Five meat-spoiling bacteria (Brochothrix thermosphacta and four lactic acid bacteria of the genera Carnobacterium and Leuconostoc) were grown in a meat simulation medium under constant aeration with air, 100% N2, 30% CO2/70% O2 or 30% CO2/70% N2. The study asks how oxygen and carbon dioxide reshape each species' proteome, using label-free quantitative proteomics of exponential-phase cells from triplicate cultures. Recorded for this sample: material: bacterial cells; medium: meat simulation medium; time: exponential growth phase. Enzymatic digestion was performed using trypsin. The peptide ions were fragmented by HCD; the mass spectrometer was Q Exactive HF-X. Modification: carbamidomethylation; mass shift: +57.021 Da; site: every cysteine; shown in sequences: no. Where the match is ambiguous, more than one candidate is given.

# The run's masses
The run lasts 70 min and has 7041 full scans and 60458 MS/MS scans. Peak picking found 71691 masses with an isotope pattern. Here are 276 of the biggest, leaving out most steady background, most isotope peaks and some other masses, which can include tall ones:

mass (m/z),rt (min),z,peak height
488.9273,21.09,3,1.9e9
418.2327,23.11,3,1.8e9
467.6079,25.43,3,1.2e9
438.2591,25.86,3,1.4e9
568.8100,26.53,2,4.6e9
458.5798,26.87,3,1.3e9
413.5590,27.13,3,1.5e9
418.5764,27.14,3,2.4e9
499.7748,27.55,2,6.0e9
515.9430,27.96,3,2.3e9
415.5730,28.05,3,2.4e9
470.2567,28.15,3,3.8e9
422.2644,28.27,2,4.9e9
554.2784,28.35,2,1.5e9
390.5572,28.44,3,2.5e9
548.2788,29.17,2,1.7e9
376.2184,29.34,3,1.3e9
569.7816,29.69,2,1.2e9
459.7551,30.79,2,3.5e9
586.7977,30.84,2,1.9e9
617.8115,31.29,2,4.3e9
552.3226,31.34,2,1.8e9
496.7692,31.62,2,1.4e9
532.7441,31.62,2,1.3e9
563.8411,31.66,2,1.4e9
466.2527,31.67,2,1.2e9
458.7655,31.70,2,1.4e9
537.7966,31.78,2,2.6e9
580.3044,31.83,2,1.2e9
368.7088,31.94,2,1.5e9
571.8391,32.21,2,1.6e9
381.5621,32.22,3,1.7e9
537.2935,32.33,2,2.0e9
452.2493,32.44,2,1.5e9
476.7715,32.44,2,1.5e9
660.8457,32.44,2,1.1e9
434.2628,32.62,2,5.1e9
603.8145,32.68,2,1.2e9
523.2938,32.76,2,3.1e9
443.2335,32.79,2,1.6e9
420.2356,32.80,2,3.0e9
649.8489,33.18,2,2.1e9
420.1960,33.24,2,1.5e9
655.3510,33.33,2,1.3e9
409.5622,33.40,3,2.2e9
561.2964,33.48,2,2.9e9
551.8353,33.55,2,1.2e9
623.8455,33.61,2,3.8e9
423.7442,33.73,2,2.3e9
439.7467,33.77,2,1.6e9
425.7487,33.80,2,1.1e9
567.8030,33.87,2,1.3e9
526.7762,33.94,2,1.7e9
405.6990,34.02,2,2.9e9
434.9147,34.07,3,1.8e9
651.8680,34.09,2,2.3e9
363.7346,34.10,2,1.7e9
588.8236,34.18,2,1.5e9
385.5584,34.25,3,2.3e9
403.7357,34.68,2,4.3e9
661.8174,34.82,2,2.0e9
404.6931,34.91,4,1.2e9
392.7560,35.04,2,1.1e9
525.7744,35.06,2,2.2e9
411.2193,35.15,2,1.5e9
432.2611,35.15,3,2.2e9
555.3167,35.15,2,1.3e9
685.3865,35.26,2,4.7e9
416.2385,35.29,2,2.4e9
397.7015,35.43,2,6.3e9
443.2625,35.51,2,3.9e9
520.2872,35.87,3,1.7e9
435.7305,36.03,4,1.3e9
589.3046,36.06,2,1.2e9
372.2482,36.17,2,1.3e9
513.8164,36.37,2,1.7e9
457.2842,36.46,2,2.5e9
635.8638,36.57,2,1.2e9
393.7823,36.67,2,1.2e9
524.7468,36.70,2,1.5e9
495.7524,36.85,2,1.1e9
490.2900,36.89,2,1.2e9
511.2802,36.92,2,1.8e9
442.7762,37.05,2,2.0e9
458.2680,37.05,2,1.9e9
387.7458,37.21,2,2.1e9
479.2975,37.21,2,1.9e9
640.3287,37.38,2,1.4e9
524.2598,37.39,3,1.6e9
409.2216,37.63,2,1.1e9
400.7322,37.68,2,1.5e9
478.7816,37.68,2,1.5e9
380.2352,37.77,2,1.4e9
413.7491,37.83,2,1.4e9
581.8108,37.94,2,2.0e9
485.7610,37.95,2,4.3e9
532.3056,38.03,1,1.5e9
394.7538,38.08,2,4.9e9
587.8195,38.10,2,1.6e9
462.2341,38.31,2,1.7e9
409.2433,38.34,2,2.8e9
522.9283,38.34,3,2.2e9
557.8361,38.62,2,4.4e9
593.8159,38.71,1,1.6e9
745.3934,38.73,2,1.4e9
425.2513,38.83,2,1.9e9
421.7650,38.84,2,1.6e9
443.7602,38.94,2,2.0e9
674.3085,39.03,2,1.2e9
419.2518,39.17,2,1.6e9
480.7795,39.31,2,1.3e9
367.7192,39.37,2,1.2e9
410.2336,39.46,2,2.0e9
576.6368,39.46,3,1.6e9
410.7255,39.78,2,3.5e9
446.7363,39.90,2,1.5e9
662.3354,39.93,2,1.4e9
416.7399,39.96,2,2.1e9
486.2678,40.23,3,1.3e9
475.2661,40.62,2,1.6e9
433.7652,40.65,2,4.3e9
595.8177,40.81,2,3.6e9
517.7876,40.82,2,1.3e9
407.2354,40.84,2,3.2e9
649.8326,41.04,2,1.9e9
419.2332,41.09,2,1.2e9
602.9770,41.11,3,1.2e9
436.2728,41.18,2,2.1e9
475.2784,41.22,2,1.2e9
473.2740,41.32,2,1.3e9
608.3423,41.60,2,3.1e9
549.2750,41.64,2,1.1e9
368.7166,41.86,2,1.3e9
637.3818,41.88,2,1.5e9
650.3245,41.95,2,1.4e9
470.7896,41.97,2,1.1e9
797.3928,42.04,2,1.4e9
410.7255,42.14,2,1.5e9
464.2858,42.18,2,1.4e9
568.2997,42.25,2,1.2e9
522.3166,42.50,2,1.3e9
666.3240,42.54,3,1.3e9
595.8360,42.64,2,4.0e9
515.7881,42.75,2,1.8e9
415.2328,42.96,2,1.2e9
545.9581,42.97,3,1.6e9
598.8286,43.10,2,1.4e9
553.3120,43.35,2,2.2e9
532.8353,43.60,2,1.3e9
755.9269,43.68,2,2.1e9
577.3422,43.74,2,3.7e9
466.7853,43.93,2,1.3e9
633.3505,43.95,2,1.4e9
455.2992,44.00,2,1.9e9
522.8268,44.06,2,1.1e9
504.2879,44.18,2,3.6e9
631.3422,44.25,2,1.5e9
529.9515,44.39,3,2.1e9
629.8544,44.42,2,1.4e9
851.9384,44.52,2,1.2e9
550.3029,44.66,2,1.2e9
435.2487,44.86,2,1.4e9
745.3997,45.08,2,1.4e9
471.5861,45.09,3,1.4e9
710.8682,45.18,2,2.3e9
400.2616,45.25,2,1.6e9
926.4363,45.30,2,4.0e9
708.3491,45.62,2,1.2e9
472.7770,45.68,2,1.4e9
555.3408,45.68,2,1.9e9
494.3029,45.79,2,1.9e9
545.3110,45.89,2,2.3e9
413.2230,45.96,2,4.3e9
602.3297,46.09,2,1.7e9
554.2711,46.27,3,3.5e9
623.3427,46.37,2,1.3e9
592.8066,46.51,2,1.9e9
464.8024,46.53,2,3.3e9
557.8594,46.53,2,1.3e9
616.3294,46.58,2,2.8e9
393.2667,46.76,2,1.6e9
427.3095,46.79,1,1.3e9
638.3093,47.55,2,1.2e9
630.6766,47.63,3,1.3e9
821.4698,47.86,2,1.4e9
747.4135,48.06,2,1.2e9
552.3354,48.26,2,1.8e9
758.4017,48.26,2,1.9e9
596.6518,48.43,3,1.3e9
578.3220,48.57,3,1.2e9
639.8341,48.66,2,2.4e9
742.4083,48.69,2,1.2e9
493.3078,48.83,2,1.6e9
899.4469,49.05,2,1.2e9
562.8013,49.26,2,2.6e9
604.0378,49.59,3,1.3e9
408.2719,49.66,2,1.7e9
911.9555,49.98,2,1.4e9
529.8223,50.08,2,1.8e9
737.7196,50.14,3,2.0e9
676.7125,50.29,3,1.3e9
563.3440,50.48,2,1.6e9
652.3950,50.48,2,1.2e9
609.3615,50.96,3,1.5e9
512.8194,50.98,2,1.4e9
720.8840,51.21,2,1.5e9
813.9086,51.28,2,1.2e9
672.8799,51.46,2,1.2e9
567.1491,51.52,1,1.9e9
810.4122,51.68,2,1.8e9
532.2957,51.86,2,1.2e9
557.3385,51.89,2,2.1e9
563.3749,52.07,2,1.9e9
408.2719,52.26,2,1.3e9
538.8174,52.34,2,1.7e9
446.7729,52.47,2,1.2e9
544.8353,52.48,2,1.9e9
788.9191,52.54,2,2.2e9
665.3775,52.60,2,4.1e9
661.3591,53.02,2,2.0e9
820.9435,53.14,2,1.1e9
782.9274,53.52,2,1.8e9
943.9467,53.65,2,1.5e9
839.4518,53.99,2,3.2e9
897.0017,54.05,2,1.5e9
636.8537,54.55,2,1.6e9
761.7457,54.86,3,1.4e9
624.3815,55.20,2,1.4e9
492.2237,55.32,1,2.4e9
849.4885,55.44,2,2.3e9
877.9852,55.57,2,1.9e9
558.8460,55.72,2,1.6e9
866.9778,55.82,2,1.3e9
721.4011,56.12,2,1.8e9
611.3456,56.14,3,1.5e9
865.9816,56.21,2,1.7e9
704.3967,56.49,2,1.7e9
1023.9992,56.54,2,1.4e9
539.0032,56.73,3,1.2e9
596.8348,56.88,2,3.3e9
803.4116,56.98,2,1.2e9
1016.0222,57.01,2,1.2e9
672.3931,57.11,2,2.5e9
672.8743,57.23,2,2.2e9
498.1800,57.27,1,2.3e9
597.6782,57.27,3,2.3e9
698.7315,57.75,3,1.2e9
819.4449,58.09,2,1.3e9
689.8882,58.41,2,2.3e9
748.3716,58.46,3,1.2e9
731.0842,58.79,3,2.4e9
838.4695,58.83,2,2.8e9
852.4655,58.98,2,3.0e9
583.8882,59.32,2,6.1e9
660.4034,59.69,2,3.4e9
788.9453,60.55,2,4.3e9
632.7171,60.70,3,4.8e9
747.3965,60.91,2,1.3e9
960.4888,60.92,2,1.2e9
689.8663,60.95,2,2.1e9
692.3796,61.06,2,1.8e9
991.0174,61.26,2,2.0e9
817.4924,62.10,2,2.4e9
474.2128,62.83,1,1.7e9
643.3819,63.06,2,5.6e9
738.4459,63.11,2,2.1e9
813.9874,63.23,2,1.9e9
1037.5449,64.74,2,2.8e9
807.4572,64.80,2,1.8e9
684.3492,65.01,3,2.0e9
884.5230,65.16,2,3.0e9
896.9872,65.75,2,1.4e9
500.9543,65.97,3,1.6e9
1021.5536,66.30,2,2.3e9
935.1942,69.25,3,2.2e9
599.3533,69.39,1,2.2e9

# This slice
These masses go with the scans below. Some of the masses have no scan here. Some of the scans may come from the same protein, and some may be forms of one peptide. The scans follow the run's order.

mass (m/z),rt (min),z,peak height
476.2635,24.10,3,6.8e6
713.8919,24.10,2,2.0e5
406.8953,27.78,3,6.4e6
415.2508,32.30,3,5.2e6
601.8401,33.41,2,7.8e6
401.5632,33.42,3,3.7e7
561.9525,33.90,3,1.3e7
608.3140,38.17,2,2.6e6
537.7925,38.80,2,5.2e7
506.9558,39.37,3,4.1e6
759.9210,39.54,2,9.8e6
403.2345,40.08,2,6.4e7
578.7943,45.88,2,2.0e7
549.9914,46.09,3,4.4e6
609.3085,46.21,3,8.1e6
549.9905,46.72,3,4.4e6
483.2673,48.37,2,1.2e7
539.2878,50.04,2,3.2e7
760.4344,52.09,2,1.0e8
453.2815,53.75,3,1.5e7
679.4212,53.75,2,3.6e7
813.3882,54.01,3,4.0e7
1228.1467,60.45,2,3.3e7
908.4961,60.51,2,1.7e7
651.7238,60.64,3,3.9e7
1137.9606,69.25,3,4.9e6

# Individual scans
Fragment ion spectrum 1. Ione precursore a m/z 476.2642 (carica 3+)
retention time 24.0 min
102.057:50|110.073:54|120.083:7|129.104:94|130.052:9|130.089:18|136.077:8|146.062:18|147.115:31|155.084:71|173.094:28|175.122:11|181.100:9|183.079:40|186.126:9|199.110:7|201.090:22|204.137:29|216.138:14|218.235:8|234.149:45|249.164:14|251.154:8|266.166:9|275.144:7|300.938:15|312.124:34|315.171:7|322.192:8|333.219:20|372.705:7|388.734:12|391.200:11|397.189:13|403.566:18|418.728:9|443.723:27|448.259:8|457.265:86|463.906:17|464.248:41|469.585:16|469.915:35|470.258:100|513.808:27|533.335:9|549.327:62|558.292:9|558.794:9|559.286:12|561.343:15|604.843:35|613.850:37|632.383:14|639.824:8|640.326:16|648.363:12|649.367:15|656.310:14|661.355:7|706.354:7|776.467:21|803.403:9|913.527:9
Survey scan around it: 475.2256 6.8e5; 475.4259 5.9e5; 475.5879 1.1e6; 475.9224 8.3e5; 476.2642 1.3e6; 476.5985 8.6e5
Putative peptide: EAEAIHKDTVVSK - 99%
Fragment annotation: [(102.057, "a1"), (110.073, "imm H"), (129.104, "y1-H2O"), (130.089, "y1-NH3"), (147.115, "y1"), (173.094, "a2"), (183.079, "b2-H2O"), (201.090, "b2"), (216.138, "y2-H2O"), (234.149, "y2"), (251.154, "int IH"), (266.166, "int HK"), (312.124, "b3-H2O"), (322.192, "int AIH"), (333.219, "y3"), (388.734, "y7(2+)"), (448.259, "y8-H2O(2+)"), (457.265, "y8(2+)"), (470.258, "precursor-H2O(3+)"), (513.808, "y9(2+)"), (533.335, "y5"), (549.327, "y10(2+)"), (604.843, "y11-H2O(2+)"), (613.850, "y11(2+)"), (648.363, "y6"), (649.367, "y12(2+)"), (776.467, "y7"), (913.527, "y8")]

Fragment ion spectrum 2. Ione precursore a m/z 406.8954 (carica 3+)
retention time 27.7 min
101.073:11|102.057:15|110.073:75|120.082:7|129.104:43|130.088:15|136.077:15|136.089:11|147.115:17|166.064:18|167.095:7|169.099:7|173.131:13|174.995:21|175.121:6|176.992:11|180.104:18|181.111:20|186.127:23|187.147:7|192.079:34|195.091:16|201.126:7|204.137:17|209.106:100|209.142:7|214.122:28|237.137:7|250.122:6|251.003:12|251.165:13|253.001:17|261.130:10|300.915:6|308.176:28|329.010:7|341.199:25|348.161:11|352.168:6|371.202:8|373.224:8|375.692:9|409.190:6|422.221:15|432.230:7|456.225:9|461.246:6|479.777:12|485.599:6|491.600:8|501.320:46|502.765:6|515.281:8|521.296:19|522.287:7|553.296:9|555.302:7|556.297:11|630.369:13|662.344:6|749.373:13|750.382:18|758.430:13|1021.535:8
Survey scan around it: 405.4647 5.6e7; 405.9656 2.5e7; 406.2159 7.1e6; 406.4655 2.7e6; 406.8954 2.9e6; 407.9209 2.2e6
Putative peptide: IM(ox)SLQEPTRK - 99%
Fragment annotation: [(101.073, "imm Q"), (102.057, "imm E"), (129.104, "y1-H2O"), (130.088, "y1-NH3"), (147.115, "y1"), (251.165, "y4(2+)"), (261.130, "b2"), (348.161, "b3"), (371.202, "y6-NH3(2+)"), (461.246, "b4"), (479.777, "y8(2+)"), (501.320, "y4"), (521.296, "y9-CH4SO(2+)"), (553.296, "y9(2+)"), (630.369, "y5"), (758.430, "y6")]

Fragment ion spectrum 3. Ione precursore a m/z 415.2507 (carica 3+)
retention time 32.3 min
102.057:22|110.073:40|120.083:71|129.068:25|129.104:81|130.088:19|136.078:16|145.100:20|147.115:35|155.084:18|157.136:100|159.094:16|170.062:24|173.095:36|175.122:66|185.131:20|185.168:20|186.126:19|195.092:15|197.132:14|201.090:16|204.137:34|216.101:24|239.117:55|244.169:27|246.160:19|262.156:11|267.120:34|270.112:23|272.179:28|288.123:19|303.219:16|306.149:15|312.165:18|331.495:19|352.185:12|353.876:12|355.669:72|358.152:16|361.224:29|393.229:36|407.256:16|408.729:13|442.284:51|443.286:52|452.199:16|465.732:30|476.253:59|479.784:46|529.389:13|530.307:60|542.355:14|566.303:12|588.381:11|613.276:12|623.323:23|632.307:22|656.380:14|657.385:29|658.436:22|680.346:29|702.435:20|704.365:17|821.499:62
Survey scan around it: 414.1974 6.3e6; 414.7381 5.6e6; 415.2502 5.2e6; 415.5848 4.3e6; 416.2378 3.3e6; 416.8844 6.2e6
Putative peptide: AITHYEIIKR - 99%
Fragment annotation: [(102.057, "imm E"), (110.073, "imm H"), (136.078, "imm Y"), (157.136, "a2"), (175.122, "y1"), (185.131, "b2"), (303.219, "y2"), (353.876, "y8(3+)"), (479.784, "y7(2+)"), (529.389, "y4"), (530.307, "y8(2+)"), (658.436, "y5"), (821.499, "y6")]

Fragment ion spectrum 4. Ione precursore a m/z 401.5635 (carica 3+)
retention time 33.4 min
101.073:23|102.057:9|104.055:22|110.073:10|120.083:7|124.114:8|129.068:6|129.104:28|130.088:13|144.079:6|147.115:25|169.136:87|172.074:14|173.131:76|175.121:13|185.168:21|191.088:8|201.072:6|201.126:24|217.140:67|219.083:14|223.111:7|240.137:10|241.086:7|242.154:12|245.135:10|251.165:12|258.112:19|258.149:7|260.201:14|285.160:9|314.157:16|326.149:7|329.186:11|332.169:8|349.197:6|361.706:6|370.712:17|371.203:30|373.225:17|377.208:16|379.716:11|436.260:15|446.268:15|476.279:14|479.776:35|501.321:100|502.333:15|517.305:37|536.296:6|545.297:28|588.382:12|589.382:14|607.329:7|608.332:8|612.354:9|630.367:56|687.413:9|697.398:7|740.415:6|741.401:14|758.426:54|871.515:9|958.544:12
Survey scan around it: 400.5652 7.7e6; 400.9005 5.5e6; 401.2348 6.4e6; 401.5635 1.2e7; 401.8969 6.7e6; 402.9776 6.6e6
Compared with scan 2, this peptide measures about 16.00 Da lighter. The peaks in common include that scan's y1, y4, y4(2+), y5, y6 and y8(2+). Shifted by that mass, divided by the ion's charge: scan 2's b2 to 245.135, b3 to 332.169, y9(2+) to 545.297.
Putative peptide: IMSLQEPTRK - 99%
Fragment annotation: [(101.073, "imm Q"), (102.057, "imm E"), (104.055, "imm M"), (129.104, "y1-H2O"), (130.088, "y1-NH3"), (147.115, "y1"), (173.131, "int SL-CO"), (191.088, "int MS-CO"), (201.072, "int MS-H2O"), (201.126, "int SL"), (217.140, "a2"), (219.083, "int MS"), (242.154, "int LQ"), (245.135, "b2"), (251.165, "y4(2+)"), (258.112, "int QE"), (314.157, "b3-H2O"), (329.186, "int SLQ"), (332.169, "b3"), (370.712, "y6-H2O(2+)"), (371.203, "y6-NH3(2+)"), (379.716, "y6(2+)"), (436.260, "y7(2+)"), (479.776, "y8(2+)"), (501.321, "y4"), (536.296, "y9-H2O(2+)"), (545.297, "y9(2+)"), (612.354, "y5-H2O"), (630.367, "y5"), (740.415, "y6-H2O"), (741.401, "y6-NH3"), (758.426, "y6"), (871.515, "y7"), (958.544, "y8")]

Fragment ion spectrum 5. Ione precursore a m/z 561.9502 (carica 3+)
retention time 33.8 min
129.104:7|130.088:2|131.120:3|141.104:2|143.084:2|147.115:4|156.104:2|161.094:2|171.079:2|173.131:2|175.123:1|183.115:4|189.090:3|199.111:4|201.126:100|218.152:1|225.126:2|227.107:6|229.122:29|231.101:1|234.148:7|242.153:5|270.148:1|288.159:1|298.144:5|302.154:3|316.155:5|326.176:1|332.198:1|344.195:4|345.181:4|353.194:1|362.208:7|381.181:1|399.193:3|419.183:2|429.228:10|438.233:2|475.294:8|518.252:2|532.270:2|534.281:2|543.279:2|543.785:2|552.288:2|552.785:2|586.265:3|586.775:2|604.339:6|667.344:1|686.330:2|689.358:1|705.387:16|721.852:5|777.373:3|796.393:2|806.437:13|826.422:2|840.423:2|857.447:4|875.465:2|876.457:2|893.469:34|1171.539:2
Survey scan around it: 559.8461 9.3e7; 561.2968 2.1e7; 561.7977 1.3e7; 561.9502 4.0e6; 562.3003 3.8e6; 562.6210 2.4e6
Putative peptide: IQASISEEHDEINAK - 99%
Fragment annotation: [(129.104, "y1-H2O"), (130.088, "y1-NH3"), (147.115, "y1"), (201.126, "y2-NH3"), (218.152, "y2"), (225.126, "b2-NH3"), (242.153, "b2"), (270.148, "int SIS-H2O"), (288.159, "int SIS"), (332.198, "y3"), (345.181, "y6(2+)"), (686.330, "y12(2+)"), (689.358, "y6"), (721.852, "y13(2+)"), (777.373, "y14-NH3(2+)"), (826.422, "y7"), (840.423, "b8-H2O"), (1171.539, "y10")]
Probable second peptide in the scan: DLSTTEIQSK, 2+, precursor 561.30. Ions: b2 229.122, y2 234.148, b3 316.155, y3 362.208, y4 475.294, b5 518.252, y5 604.339, y6 705.387, y7 806.437, y8 893.469

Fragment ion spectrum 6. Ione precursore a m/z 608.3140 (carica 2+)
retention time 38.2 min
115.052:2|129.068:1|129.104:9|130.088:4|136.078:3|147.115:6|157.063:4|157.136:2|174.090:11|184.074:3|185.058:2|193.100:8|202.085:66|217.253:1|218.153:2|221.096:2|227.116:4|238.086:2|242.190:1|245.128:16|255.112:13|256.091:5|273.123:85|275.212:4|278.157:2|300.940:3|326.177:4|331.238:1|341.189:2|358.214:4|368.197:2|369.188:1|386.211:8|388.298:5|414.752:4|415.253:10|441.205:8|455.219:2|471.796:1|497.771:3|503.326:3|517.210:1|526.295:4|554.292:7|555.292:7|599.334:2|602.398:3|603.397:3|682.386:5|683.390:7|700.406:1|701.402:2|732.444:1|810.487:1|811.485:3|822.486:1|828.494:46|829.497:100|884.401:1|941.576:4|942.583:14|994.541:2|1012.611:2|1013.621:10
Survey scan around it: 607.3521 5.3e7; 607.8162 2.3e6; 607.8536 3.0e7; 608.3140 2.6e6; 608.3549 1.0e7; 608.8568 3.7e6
Putative peptide: GYGDFKTDLAK at M+1 - 65%
Fragment annotation: [(129.104, "y1-H2O"), (130.088, "y1-NH3"), (136.078, "imm Y"), (147.115, "y1"), (193.100, "a2"), (218.153, "y2"), (221.096, "b2"), (331.238, "y3"), (497.771, "y9(2+)"), (822.486, "y7"), (994.541, "y9")]

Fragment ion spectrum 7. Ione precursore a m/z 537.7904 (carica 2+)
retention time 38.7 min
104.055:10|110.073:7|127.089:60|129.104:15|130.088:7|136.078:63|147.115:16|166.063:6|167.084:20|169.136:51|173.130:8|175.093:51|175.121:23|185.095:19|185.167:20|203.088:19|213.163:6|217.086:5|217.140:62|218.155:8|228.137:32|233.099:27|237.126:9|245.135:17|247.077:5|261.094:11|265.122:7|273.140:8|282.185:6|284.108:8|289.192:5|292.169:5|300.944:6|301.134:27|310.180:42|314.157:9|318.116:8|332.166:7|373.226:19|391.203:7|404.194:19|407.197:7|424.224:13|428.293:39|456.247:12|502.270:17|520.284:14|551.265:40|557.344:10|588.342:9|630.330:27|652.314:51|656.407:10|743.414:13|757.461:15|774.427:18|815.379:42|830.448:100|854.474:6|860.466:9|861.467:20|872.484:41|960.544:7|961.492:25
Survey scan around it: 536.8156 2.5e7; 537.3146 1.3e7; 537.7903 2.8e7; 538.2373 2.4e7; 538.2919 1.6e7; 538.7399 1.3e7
Against scan 4, the neutral mass is about 128.10 Da lighter. Recurring here: scan 4's b2 and b3. Shifted by that mass: scan 4's y4 to 373.226 (y3 here), y5 to 502.270 (y4 here), y6 to 630.330 (y5 here), y7 to 743.414 (y6 here), y8 to 830.448 (y7 here).
Putative peptide: IMSLQEPTR - 99%
Fragment annotation: [(104.055, "imm M"), (175.121, "y1"), (217.140, "a2"), (245.135, "b2"), (314.157, "b3-H2O"), (332.166, "b3"), (373.226, "y3"), (502.270, "y4"), (630.330, "y5"), (743.414, "y6"), (830.448, "y7"), (961.492, "y8")]
Probable second peptide in the scan: EMYTFNDR, 2+, precursor 538.24. Ions: b2 261.094, y3 404.194, y4 551.265, y5 652.314, y6 815.379

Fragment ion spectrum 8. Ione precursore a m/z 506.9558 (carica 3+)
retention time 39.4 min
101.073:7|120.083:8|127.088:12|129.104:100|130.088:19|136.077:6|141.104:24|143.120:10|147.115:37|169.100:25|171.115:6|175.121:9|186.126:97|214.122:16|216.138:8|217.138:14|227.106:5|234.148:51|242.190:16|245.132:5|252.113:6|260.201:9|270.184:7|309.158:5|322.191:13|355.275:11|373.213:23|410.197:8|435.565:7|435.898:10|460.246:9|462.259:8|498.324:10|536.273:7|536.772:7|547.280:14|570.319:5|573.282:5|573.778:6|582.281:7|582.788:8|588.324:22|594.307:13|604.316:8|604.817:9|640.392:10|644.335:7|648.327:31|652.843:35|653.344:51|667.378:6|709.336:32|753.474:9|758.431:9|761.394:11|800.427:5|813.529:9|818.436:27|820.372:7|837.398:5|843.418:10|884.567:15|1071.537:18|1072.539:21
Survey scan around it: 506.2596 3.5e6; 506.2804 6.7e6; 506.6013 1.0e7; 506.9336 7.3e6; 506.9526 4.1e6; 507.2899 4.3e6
Putative peptide: MKGATVIGLTSSPEK - 90%
Fragment annotation: [(129.104, "y1-H2O"), (130.088, "y1-NH3"), (147.115, "y1"), (245.132, "b5(2+)"), (270.184, "int VIG"), (373.213, "y3"), (460.246, "y4"), (547.280, "y5"), (570.319, "b6-H2O"), (588.324, "b6"), (648.327, "y6"), (758.431, "b8"), (800.427, "y8-H2O"), (818.436, "y8")]

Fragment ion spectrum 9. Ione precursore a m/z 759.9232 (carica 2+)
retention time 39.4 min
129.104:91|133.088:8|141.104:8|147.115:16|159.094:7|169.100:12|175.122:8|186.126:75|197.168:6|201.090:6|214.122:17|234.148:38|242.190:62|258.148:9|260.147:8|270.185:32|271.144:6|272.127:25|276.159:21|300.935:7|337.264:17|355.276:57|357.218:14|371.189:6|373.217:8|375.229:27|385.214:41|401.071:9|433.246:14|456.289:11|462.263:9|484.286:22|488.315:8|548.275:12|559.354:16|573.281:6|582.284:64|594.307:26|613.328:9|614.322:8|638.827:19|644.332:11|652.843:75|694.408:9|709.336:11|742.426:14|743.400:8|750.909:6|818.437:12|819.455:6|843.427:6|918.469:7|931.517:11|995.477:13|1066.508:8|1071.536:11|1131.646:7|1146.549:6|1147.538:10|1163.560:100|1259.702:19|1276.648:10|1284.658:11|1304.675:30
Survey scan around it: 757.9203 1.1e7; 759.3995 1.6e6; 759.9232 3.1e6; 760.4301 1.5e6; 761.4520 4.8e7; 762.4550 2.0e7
Same neutral mass as scan 8, at another charge and at about the same time. The peaks in common include scan 8's y1, y3 and y8.
Putative peptide: MKGATVIGLTSSPEK - 90%
Fragment annotation: [(129.104, "y1-H2O"), (147.115, "y1"), (258.148, "y2-H2O"), (260.147, "b2"), (276.159, "y2"), (373.217, "y3"), (694.408, "y14(2+)"), (743.400, "y7-H2O"), (818.437, "y8"), (931.517, "y9"), (1131.646, "y11"), (1259.702, "y13")]

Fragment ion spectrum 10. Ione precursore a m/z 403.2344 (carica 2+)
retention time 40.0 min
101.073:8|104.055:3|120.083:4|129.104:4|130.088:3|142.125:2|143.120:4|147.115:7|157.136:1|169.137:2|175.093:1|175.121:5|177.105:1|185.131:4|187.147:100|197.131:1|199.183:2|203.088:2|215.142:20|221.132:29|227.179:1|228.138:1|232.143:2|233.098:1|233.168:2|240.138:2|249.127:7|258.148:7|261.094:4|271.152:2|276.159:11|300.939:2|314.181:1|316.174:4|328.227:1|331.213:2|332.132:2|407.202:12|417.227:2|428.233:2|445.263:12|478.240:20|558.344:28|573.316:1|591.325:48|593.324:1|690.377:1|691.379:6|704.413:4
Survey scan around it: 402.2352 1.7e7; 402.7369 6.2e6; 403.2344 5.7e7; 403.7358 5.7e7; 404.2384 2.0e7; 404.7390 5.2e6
Putative peptide: TLLAMEK - 99%
Fragment annotation: [(104.055, "imm M"), (129.104, "y1-H2O"), (130.088, "y1-NH3"), (147.115, "y1"), (157.136, "int LA-CO"), (175.093, "int AM-CO"), (185.131, "int LA"), (187.147, "a2"), (197.131, "b2-H2O"), (199.183, "int LL-CO"), (203.088, "int AM"), (215.142, "b2"), (227.179, "int LL"), (233.098, "int ME-CO"), (258.148, "y2-H2O"), (261.094, "int ME"), (276.159, "y2"), (316.174, "int LAM"), (328.227, "b3"), (332.132, "int AME"), (407.202, "y3"), (478.240, "y4"), (573.316, "y5-H2O"), (591.325, "y5"), (704.413, "y6")]

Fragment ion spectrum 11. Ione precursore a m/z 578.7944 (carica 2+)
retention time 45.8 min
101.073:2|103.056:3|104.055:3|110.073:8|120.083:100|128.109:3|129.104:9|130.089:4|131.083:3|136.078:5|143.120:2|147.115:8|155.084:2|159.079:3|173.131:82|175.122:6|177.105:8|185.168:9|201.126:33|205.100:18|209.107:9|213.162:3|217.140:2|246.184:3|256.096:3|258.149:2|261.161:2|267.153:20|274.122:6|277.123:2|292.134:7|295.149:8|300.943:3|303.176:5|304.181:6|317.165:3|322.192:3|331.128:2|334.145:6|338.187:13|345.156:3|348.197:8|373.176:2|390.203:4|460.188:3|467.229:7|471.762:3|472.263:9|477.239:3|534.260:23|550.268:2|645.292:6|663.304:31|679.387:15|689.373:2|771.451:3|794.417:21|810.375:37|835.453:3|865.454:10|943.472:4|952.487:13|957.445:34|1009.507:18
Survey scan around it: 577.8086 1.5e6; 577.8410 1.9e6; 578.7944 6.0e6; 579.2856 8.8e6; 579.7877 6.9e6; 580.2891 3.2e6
Putative peptide: FGSADVLEYR - 99%
Fragment annotation: [(120.083, "imm F"), (136.078, "imm Y"), (175.122, "y1"), (177.105, "a2"), (205.100, "b2"), (274.122, "b3-H2O"), (292.134, "b3"), (331.128, "int GSAD"), (338.187, "y2"), (373.176, "int SADV"), (460.188, "b5-H2O"), (467.229, "y3"), (679.387, "y5"), (794.417, "y6"), (865.454, "y7"), (952.487, "y8"), (1009.507, "y9")]
Probable second peptide in the scan: SLFFEGSNEK, 2+, precursor 579.29. Ions: y1 147.115, b2 201.126, b3 348.197, y3 390.203, y4 477.239, y5 534.260, y6 663.304, y7 810.375, y8 957.445

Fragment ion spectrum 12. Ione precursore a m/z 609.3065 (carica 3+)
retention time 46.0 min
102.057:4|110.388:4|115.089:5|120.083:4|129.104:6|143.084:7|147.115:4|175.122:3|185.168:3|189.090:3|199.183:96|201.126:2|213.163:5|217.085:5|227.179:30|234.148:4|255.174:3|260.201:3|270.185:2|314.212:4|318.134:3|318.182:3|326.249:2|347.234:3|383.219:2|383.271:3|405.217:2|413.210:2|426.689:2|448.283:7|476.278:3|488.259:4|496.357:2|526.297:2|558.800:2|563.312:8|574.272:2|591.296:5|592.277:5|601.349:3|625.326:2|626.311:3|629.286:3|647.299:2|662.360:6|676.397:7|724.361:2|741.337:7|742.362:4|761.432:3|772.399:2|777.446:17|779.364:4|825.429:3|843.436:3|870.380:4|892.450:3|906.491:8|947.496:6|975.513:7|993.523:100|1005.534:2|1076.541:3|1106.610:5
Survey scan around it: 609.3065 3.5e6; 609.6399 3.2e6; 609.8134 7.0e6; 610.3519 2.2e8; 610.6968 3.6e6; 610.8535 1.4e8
Putative peptide: TPEPTVFALEN(deam)GADAHR - 85%
Fragment annotation: [(102.057, "imm E"), (120.083, "imm F"), (175.122, "y1"), (383.219, "y3"), (426.689, "y8-H2O(2+)"), (625.326, "b6"), (626.311, "y6"), (741.337, "y7"), (772.399, "b7"), (825.429, "b8-H2O"), (843.436, "b8"), (870.380, "y8")]

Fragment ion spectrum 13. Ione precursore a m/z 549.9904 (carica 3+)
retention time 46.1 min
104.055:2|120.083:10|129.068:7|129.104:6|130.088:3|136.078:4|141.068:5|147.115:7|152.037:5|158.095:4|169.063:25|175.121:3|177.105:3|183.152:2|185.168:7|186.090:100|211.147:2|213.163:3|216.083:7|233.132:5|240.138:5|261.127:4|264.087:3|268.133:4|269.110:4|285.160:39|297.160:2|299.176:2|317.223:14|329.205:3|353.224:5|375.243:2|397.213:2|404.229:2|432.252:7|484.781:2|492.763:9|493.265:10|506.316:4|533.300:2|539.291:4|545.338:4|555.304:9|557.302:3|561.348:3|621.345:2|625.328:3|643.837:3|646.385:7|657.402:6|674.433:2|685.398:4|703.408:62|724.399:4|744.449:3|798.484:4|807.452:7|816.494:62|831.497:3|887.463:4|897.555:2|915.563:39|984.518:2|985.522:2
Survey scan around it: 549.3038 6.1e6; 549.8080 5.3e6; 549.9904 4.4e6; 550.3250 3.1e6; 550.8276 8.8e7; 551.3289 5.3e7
Putative peptide: KATIFLTDTPAQITK - 90%
Fragment annotation: [(120.083, "imm F"), (129.104, "y1-H2O"), (130.088, "y1-NH3"), (147.115, "y1"), (329.205, "y6(2+)"), (561.348, "b5"), (657.402, "y6"), (674.433, "b6")]
Probable second peptide in the scan: GQVLGTIDGLK, 2+, precursor 550.83. Ions: b2 186.090, b3 285.160, y3 317.223, y4 432.252, y5 545.338, y6 646.385, y7 703.408, y8 816.494, y9 915.563

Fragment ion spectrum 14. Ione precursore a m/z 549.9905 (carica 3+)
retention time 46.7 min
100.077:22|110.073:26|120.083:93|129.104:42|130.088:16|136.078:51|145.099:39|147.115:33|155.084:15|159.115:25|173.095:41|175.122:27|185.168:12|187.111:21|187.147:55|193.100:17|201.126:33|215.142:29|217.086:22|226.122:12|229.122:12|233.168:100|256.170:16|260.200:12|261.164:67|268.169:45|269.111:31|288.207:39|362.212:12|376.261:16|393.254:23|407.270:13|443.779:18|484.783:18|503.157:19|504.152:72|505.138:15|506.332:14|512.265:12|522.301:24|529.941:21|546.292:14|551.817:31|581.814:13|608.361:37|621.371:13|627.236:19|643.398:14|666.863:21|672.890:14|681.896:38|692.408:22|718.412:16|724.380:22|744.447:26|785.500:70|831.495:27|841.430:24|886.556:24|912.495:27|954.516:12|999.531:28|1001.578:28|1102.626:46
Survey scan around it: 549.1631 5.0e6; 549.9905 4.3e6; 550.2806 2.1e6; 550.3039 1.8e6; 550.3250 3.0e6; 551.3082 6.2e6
Putative peptide: ATIFLTDTPAQITKK - 99%
Fragment annotation: [(120.083, "imm F"), (129.104, "y1-H2O"), (130.088, "y1-NH3"), (145.099, "a2"), (147.115, "y1"), (155.084, "b2-H2O"), (173.095, "b2"), (268.169, "b3-H2O"), (362.212, "int TIF"), (376.261, "y3"), (393.254, "y7(2+)"), (443.779, "y8(2+)"), (551.817, "y10(2+)"), (608.361, "y11(2+)"), (672.890, "y12-H2O(2+)"), (681.896, "y12(2+)"), (785.500, "y7"), (886.556, "y8"), (1001.578, "y9"), (1102.626, "y10")]

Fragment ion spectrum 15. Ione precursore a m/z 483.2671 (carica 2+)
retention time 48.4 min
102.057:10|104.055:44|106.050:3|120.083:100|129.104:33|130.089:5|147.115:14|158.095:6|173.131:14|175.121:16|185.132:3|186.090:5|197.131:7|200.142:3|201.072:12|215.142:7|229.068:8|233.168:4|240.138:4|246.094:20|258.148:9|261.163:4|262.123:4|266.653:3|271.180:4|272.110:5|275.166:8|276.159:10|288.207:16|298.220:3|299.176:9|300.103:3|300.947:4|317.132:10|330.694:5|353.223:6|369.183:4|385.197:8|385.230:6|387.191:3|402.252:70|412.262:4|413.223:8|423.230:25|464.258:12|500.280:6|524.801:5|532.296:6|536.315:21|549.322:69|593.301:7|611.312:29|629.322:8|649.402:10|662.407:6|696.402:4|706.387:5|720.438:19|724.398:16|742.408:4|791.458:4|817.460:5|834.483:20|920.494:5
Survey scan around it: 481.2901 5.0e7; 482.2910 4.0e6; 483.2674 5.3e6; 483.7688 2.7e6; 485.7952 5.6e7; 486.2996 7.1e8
Putative peptide: MNALIFEK - 99%
Fragment annotation: [(102.057, "imm E"), (104.055, "imm M"), (120.083, "imm F"), (129.104, "y1-H2O"), (130.089, "y1-NH3"), (147.115, "y1"), (158.095, "int NA-CO"), (185.132, "int AL"), (186.090, "int NA"), (229.068, "b2-NH3"), (233.168, "int IF-CO"), (246.094, "b2"), (258.148, "y2-H2O"), (261.163, "int IF"), (276.159, "y2"), (299.176, "int NAL"), (300.103, "b3-NH3"), (317.132, "b3"), (412.262, "int NALI"), (423.230, "y3"), (536.315, "y4"), (649.402, "y5"), (720.438, "y6"), (817.460, "y7-NH3"), (834.483, "y7")]

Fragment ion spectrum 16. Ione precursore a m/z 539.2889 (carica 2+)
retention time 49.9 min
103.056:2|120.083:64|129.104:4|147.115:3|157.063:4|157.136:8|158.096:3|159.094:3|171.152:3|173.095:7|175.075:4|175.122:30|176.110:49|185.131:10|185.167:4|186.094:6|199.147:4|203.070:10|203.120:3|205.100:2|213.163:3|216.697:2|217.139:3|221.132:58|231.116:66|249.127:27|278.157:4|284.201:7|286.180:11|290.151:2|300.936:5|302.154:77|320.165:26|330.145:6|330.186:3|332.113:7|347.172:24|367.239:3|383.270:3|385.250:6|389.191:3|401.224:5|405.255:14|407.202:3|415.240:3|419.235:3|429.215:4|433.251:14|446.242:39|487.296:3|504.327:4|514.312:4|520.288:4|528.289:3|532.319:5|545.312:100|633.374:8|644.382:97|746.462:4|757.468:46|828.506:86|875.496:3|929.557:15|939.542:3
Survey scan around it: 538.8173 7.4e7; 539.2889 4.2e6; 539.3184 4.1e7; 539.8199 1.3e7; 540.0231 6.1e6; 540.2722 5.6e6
Putative peptide: SDEILLEMK - 90%
Fragment annotation: [(129.104, "y1-H2O"), (147.115, "y1"), (175.075, "a2"), (203.070, "b2"), (278.157, "y2"), (332.113, "b3"), (389.191, "y3-H2O"), (407.202, "y3"), (520.288, "y4"), (633.374, "y5"), (746.462, "y6"), (875.496, "y7")]
Probable second peptide in the scan: FTALVVVGDR, 2+, precursor 538.82. Ions: y1 175.122, b2 249.127, y2 290.151, b3 320.165, y3 347.172, b4 433.251, y4 446.242, b5 532.319, y5 545.312, y6 644.382, y7 757.468, y8 828.506, y9 929.557

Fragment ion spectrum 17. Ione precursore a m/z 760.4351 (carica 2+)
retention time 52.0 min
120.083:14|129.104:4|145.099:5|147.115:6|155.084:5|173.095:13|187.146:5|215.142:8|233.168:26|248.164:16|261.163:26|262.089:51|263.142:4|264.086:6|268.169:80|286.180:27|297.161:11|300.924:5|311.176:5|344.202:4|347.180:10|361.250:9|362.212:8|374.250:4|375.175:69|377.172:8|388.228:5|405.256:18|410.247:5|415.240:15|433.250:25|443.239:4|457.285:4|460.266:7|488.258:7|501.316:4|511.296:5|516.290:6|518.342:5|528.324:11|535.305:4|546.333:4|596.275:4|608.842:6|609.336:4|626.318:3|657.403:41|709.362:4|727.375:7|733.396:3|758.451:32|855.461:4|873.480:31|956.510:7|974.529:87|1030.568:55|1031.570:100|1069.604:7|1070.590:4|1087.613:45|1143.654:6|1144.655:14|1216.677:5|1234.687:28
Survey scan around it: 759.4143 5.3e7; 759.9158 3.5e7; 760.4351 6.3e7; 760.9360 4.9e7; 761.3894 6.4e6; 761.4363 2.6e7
Relative to scan 13, the neutral mass is about 128.09 Da lighter. The peaks in common include that scan's y1 and y6. Shifted by that mass: scan 13's b5 to 433.250 (b4 here), b6 to 546.333 (b5 here).
Putative peptide: ATIFLTDTPAQITK - 99%
Fragment annotation: [(120.083, "imm F"), (129.104, "y1-H2O"), (145.099, "a2"), (147.115, "y1"), (155.084, "b2-H2O"), (173.095, "b2"), (187.146, "int TI-CO"), (215.142, "int TI"), (233.168, "int IF-CO"), (248.164, "y2"), (261.163, "int IF"), (268.169, "b3-H2O"), (286.180, "b3"), (297.161, "int PAQ"), (344.202, "int TIF-H2O"), (361.250, "y3"), (362.212, "int TIF"), (374.250, "int IFL"), (405.256, "a4"), (410.247, "int PAQI"), (415.240, "b4-H2O"), (433.250, "b4"), (511.296, "int PAQIT"), (518.342, "a5"), (528.324, "b5-H2O"), (535.305, "y10-H2O(2+)"), (546.333, "b5"), (608.842, "y11-H2O(2+)"), (609.336, "y11-NH3(2+)"), (657.403, "y6"), (758.451, "y7"), (855.461, "y8-H2O"), (873.480, "y8"), (956.510, "y9-H2O"), (974.529, "y9"), (1069.604, "y10-H2O"), (1070.590, "y10-NH3"), (1087.613, "y10"), (1216.677, "y11-H2O"), (1234.687, "y11")]
Probable second peptide in the scan: M(ox)NLIPTVIEQTSR, 2+, precursor 759.41. Ions: b2 262.089, b3 375.175, b4 488.258, y6 733.396, y9 1030.568, y10 1143.654

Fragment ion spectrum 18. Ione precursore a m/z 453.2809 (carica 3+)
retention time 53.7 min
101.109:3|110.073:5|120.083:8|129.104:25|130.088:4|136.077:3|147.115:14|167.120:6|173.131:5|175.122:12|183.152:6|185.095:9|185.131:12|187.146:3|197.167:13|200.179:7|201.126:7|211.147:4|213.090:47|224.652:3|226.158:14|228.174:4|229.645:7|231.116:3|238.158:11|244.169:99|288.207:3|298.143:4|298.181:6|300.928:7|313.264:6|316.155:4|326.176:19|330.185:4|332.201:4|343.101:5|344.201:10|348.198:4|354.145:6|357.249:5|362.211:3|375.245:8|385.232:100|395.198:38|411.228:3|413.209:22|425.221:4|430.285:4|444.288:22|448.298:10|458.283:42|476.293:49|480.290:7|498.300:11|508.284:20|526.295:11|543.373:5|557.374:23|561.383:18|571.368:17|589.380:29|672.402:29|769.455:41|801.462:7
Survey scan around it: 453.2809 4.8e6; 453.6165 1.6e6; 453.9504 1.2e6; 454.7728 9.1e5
Putative peptide: KVFTIPDISIPK - 99%
Fragment annotation: [(101.109, "a1"), (120.083, "imm F"), (129.104, "y1-H2O"), (130.088, "y1-NH3"), (147.115, "y1"), (173.131, "int IS-CO"), (185.095, "int PD-CO"), (200.179, "a2"), (201.126, "int IS"), (211.147, "b2-NH3"), (213.090, "int PD"), (226.158, "y2-H2O"), (228.174, "b2"), (229.645, "b4-H2O(2+)"), (244.169, "y2"), (298.143, "int DIS-H2O"), (298.181, "int SIP"), (316.155, "int DIS"), (326.176, "int IPD"), (330.185, "int VFT-H2O"), (344.201, "int FTI-H2O"), (348.198, "int VFT"), (362.211, "int FTI"), (375.245, "b3"), (385.232, "y7(2+)"), (413.209, "int PDIS"), (444.288, "y4"), (448.298, "a4"), (458.283, "b4-H2O"), (476.293, "b4"), (526.295, "int PDISI"), (557.374, "y5"), (561.383, "a5"), (571.368, "b5-H2O"), (589.380, "b5"), (672.402, "y6"), (769.455, "y7"), (801.462, "b7")]

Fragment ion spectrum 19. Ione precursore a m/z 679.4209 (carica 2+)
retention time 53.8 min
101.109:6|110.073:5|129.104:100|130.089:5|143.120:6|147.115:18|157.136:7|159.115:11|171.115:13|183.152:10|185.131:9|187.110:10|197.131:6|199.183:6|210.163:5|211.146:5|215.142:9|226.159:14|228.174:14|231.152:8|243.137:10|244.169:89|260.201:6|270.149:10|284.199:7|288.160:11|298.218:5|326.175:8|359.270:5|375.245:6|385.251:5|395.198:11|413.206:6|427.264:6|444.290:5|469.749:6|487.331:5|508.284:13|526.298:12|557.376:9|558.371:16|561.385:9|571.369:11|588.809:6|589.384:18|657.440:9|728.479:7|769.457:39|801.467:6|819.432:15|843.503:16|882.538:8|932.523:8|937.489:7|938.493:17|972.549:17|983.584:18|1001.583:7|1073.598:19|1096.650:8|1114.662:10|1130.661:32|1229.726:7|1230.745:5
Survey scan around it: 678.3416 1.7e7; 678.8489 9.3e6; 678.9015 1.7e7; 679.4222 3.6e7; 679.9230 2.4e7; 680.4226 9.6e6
The same neutral mass as scan 18, at another charge and at about the same time. Recurring here: scan 18's b3, b5, b7, y1, y2, y4, y5 and y7.
Putative peptide: KVFTIPDISIPK - 99%
Fragment annotation: [(101.109, "a1"), (129.104, "y1-H2O"), (130.089, "y1-NH3"), (147.115, "y1"), (210.163, "b2-H2O"), (211.146, "b2-NH3"), (226.159, "y2-H2O"), (228.174, "b2"), (244.169, "y2"), (326.175, "int IPD"), (375.245, "b3"), (413.206, "int PDIS"), (427.264, "y4-NH3"), (444.290, "y4"), (526.298, "int PDISI"), (557.376, "y5"), (561.385, "a5"), (571.369, "b5-H2O"), (589.384, "b5"), (769.457, "y7"), (801.467, "b7"), (882.538, "y8"), (983.584, "y9"), (1001.583, "b9"), (1096.650, "b10-H2O"), (1114.662, "b10"), (1130.661, "y10"), (1229.726, "y11")]
Probable second peptide in the scan: LGLTEDAVAQVIK, 2+, precursor 678.90. Ions: b2 171.115, y2 260.201, b3 284.199, y3 359.270, b4 385.251, y4 487.331, y5 558.371, y6 657.440, y7 728.479, y8 843.503, y9 972.549, y10 1073.598

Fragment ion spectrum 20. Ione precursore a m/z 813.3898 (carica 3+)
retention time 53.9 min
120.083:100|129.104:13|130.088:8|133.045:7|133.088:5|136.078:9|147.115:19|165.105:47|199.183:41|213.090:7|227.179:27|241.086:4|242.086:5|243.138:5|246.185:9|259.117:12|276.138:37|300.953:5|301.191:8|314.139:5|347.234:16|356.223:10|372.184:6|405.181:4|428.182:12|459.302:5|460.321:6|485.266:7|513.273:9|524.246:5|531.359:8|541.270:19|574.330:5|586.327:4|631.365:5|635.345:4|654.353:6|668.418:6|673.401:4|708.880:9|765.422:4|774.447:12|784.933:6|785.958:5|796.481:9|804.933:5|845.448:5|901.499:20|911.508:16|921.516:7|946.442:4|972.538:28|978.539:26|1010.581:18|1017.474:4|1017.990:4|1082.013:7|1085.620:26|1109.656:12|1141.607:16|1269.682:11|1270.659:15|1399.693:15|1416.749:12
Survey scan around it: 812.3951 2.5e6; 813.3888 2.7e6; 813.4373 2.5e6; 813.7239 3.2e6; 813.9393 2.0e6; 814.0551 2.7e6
Putative peptide: FQEDNDCIFCVVDQHAITVK - 99%
Fragment annotation: [(120.083, "imm F"), (129.104, "y1-H2O"), (130.088, "y1-NH3"), (133.045, "imm C(cam)"), (147.115, "y1"), (246.185, "y2"), (276.138, "b2"), (347.234, "y3"), (405.181, "b3"), (460.321, "y4"), (531.359, "y5"), (635.345, "y11(2+)"), (668.418, "y6"), (708.880, "y12(2+)"), (765.422, "y13(2+)"), (796.481, "y7"), (845.448, "y14(2+)"), (911.508, "y8"), (1010.581, "y9"), (1082.013, "y18(2+)"), (1109.656, "y10"), (1269.682, "y11"), (1416.749, "y12")]
Probable second peptide in the scan: IIEEYGFTVDNVVK, 2+, precursor 813.44. Ions: b2 227.179, b3 356.223, y4 459.302, b4 485.266, y5 574.330, y6 673.401, y7 774.447, y8 921.516, y9 978.539, y10 1141.607, y11 1270.659, y12 1399.693

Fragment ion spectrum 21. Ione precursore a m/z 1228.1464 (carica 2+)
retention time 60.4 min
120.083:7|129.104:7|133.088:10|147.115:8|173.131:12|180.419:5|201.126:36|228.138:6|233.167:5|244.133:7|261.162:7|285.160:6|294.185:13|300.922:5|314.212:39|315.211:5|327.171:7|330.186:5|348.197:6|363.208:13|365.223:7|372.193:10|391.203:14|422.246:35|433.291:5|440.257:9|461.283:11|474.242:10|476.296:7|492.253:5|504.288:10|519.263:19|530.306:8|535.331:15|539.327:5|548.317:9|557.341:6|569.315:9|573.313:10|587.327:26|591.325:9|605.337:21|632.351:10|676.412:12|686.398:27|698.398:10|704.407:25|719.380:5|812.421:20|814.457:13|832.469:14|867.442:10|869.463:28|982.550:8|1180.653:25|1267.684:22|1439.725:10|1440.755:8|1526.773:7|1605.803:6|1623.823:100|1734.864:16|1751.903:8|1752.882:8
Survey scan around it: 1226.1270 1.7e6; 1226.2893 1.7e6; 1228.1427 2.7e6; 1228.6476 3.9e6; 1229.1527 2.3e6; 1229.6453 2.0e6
Putative peptide: TVIFSGVQPSGDSPTLGNYLGAFK - 99%
Fragment annotation: [(120.083, "imm F"), (129.104, "y1-H2O"), (147.115, "y1"), (173.131, "a2"), (201.126, "b2"), (228.138, "int VQ"), (233.167, "int IF-CO"), (244.133, "int SGV"), (261.162, "int IF"), (285.160, "int GVQ"), (294.185, "y2"), (314.212, "b3"), (348.197, "y3-NH3"), (365.223, "y3"), (372.193, "int SGVQ"), (391.203, "int NYL"), (422.246, "y4"), (461.283, "b4"), (530.306, "b5-H2O"), (535.331, "y5"), (548.317, "b5"), (587.327, "b6-H2O"), (605.337, "b6"), (676.412, "a7"), (686.398, "b7-H2O"), (698.398, "y6"), (704.407, "b7"), (812.421, "y16(2+)"), (814.457, "b8-H2O"), (832.469, "b8"), (867.442, "y17-H2O(2+)"), (869.463, "y8"), (982.550, "y9"), (1180.653, "y11"), (1267.684, "y12"), (1439.725, "y14"), (1526.773, "y15"), (1605.803, "y16-H2O"), (1623.823, "y16"), (1734.864, "y17-NH3")]

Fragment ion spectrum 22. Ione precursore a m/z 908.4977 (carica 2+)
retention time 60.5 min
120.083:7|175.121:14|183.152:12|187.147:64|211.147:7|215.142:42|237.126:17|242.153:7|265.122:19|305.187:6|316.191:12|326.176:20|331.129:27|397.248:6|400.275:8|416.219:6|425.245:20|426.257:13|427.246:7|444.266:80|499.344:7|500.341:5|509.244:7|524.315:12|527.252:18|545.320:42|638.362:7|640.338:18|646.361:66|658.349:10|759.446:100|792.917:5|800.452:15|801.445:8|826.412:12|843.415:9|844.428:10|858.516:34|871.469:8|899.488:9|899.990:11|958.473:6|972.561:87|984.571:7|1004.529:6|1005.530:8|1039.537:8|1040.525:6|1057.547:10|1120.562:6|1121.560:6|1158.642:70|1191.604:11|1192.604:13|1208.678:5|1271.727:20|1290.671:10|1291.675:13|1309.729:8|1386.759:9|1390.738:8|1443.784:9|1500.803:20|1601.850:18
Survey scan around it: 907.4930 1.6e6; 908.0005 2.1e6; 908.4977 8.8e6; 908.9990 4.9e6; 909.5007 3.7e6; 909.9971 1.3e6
Putative peptide: TLTGGDLWNVLTTPTAR - 99%
Fragment annotation: [(175.121, "y1"), (187.147, "a2"), (215.142, "b2"), (316.191, "b3"), (331.129, "int TGGD"), (444.266, "y4"), (527.252, "b6-H2O"), (640.338, "b7-H2O"), (646.361, "y6"), (658.349, "b7"), (759.446, "y7"), (792.917, "y15-NH3(2+)"), (844.428, "b8"), (858.516, "y8"), (899.488, "precursor-H2O(2+)"), (899.990, "precursor-NH3(2+)"), (958.473, "b9"), (972.561, "y9"), (1039.537, "b10-H2O"), (1040.525, "b10-NH3"), (1057.547, "b10"), (1158.642, "y10"), (1271.727, "y11"), (1386.759, "y12"), (1443.784, "y13"), (1500.803, "y14"), (1601.850, "y15")]

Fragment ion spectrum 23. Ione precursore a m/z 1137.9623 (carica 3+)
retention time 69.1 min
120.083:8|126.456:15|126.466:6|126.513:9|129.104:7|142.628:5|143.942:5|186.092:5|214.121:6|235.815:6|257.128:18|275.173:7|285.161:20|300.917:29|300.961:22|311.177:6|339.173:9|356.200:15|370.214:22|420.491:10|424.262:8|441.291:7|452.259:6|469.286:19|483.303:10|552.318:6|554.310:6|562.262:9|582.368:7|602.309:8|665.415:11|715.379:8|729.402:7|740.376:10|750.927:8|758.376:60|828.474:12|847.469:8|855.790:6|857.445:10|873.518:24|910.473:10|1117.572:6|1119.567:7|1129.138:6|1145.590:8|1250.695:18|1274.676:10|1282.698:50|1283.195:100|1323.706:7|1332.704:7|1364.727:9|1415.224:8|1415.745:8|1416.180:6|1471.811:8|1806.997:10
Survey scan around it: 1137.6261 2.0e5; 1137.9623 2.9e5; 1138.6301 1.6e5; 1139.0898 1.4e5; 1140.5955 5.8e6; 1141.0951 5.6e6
Putative peptide: VNAALLTYPPLM(ox)VADILLYHTNIVPVGDDQK at M+2 - 70%; alternatively VNAALLTYPPLM(ox)VADILLYHTN(deam)IVPVGDDQK at M+1 - 15%
Fragment annotation (top candidate): [(129.104, "y1-H2O"), (214.121, "b2"), (257.128, "int NAA"), (275.173, "y2"), (285.161, "b3"), (339.173, "b4-NH3"), (356.200, "b4"), (370.214, "int NAAL"), (424.262, "int NIVP"), (441.291, "a5"), (452.259, "b5-NH3"), (469.286, "b5"), (554.310, "int PPLM(ox)V"), (562.262, "y5"), (582.368, "b6"), (665.415, "b7-H2O"), (740.376, "y7-H2O"), (758.376, "y7"), (828.474, "b8-H2O"), (847.469, "y15-H2O(2+)"), (857.445, "y8"), (1250.695, "y23-CH4SO(2+)"), (1282.698, "y23(2+)"), (1283.195, "y23(2+) iso1"), (1806.997, "y16-H2O")]

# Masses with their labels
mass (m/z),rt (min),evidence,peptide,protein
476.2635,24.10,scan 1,EAEAIHKDTVVSK,Predicted membrane protein (A0A1D2LZA2)
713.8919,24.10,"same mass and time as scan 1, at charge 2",EAEAIHKDTVVSK,Predicted membrane protein (A0A1D2LZA2)
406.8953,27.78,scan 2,IM(ox)SLQEPTRK,trpS
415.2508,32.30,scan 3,AITHYEIIKR,RNA pseudouridylate synthase (A0A1D2LPP1)
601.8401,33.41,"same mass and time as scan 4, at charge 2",IMSLQEPTRK,trpS
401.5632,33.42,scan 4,IMSLQEPTRK,trpS
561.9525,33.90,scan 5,IQASISEEHDEINAK,RNA pseudouridylate synthase (A0A1D2LPP1)
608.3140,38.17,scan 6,GYGDFKTDLAK at M+1 (uncertain),"trpS, if the peptide is right"
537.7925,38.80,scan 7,IMSLQEPTR,trpS
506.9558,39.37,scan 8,MKGATVIGLTSSPEK,Quinone oxidoreductase (A0A1D2L2M9)
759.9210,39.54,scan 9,MKGATVIGLTSSPEK,Quinone oxidoreductase (A0A1D2L2M9)
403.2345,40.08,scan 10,TLLAMEK,trpS
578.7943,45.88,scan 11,FGSADVLEYR,Quinone oxidoreductase (A0A1D2L2M9)
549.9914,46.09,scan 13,KATIFLTDTPAQITK,trpS
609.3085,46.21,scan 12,TPEPTVFALEN(deam)GADAHR,Quinone oxidoreductase (A0A1D2L2M9)
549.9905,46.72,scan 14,ATIFLTDTPAQITKK,trpS
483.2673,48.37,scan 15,MNALIFEK,Quinone oxidoreductase (A0A1D2L2M9)
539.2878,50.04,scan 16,SDEILLEMK,Quinone oxidoreductase (A0A1D2L2M9)
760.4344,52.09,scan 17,ATIFLTDTPAQITK,trpS
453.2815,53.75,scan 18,KVFTIPDISIPK,trpS
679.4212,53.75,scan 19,KVFTIPDISIPK,trpS
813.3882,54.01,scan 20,FQEDNDCIFCVVDQHAITVK,trpS
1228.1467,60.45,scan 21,TVIFSGVQPSGDSPTLGNYLGAFK,trpS
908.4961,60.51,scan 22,TLTGGDLWNVLTTPTAR,Quinone oxidoreductase (A0A1D2L2M9)
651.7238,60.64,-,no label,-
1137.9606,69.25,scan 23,VNAALLTYPPLM(ox)VADILLYHTNIVPVGDDQK at M+2 (uncertain),trpS

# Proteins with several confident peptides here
- Scans 2, 4, 7, 10, 13, 14, 17, 18, 19, 20, 21 and 23: 10 peptides of Tryptophan--tRNA ligase (trpS, A0A1D2LWH5). These scans cover residues 2-25, 30-49, 119-149, 168-179, 184-193, 202-217 and 315-321 of its 328 residues. Scan 6 may belong here too.
- Scans 3 and 5: 2 peptides of RNA pseudouridylate synthase (BTBSAS_90089, A0A1D2LPP1). These scans cover residues 185-199 and 203-212 of its 284 residues.
- Scans 8, 9, 11, 12, 15, 16 and 22: 6 peptides of Quinone oxidoreductase (BTBSAS_160049, A0A1D2L2M9). These scans cover residues 1-18, 28-36, 163-177, 257-273 and 291-307 of its 322 residues.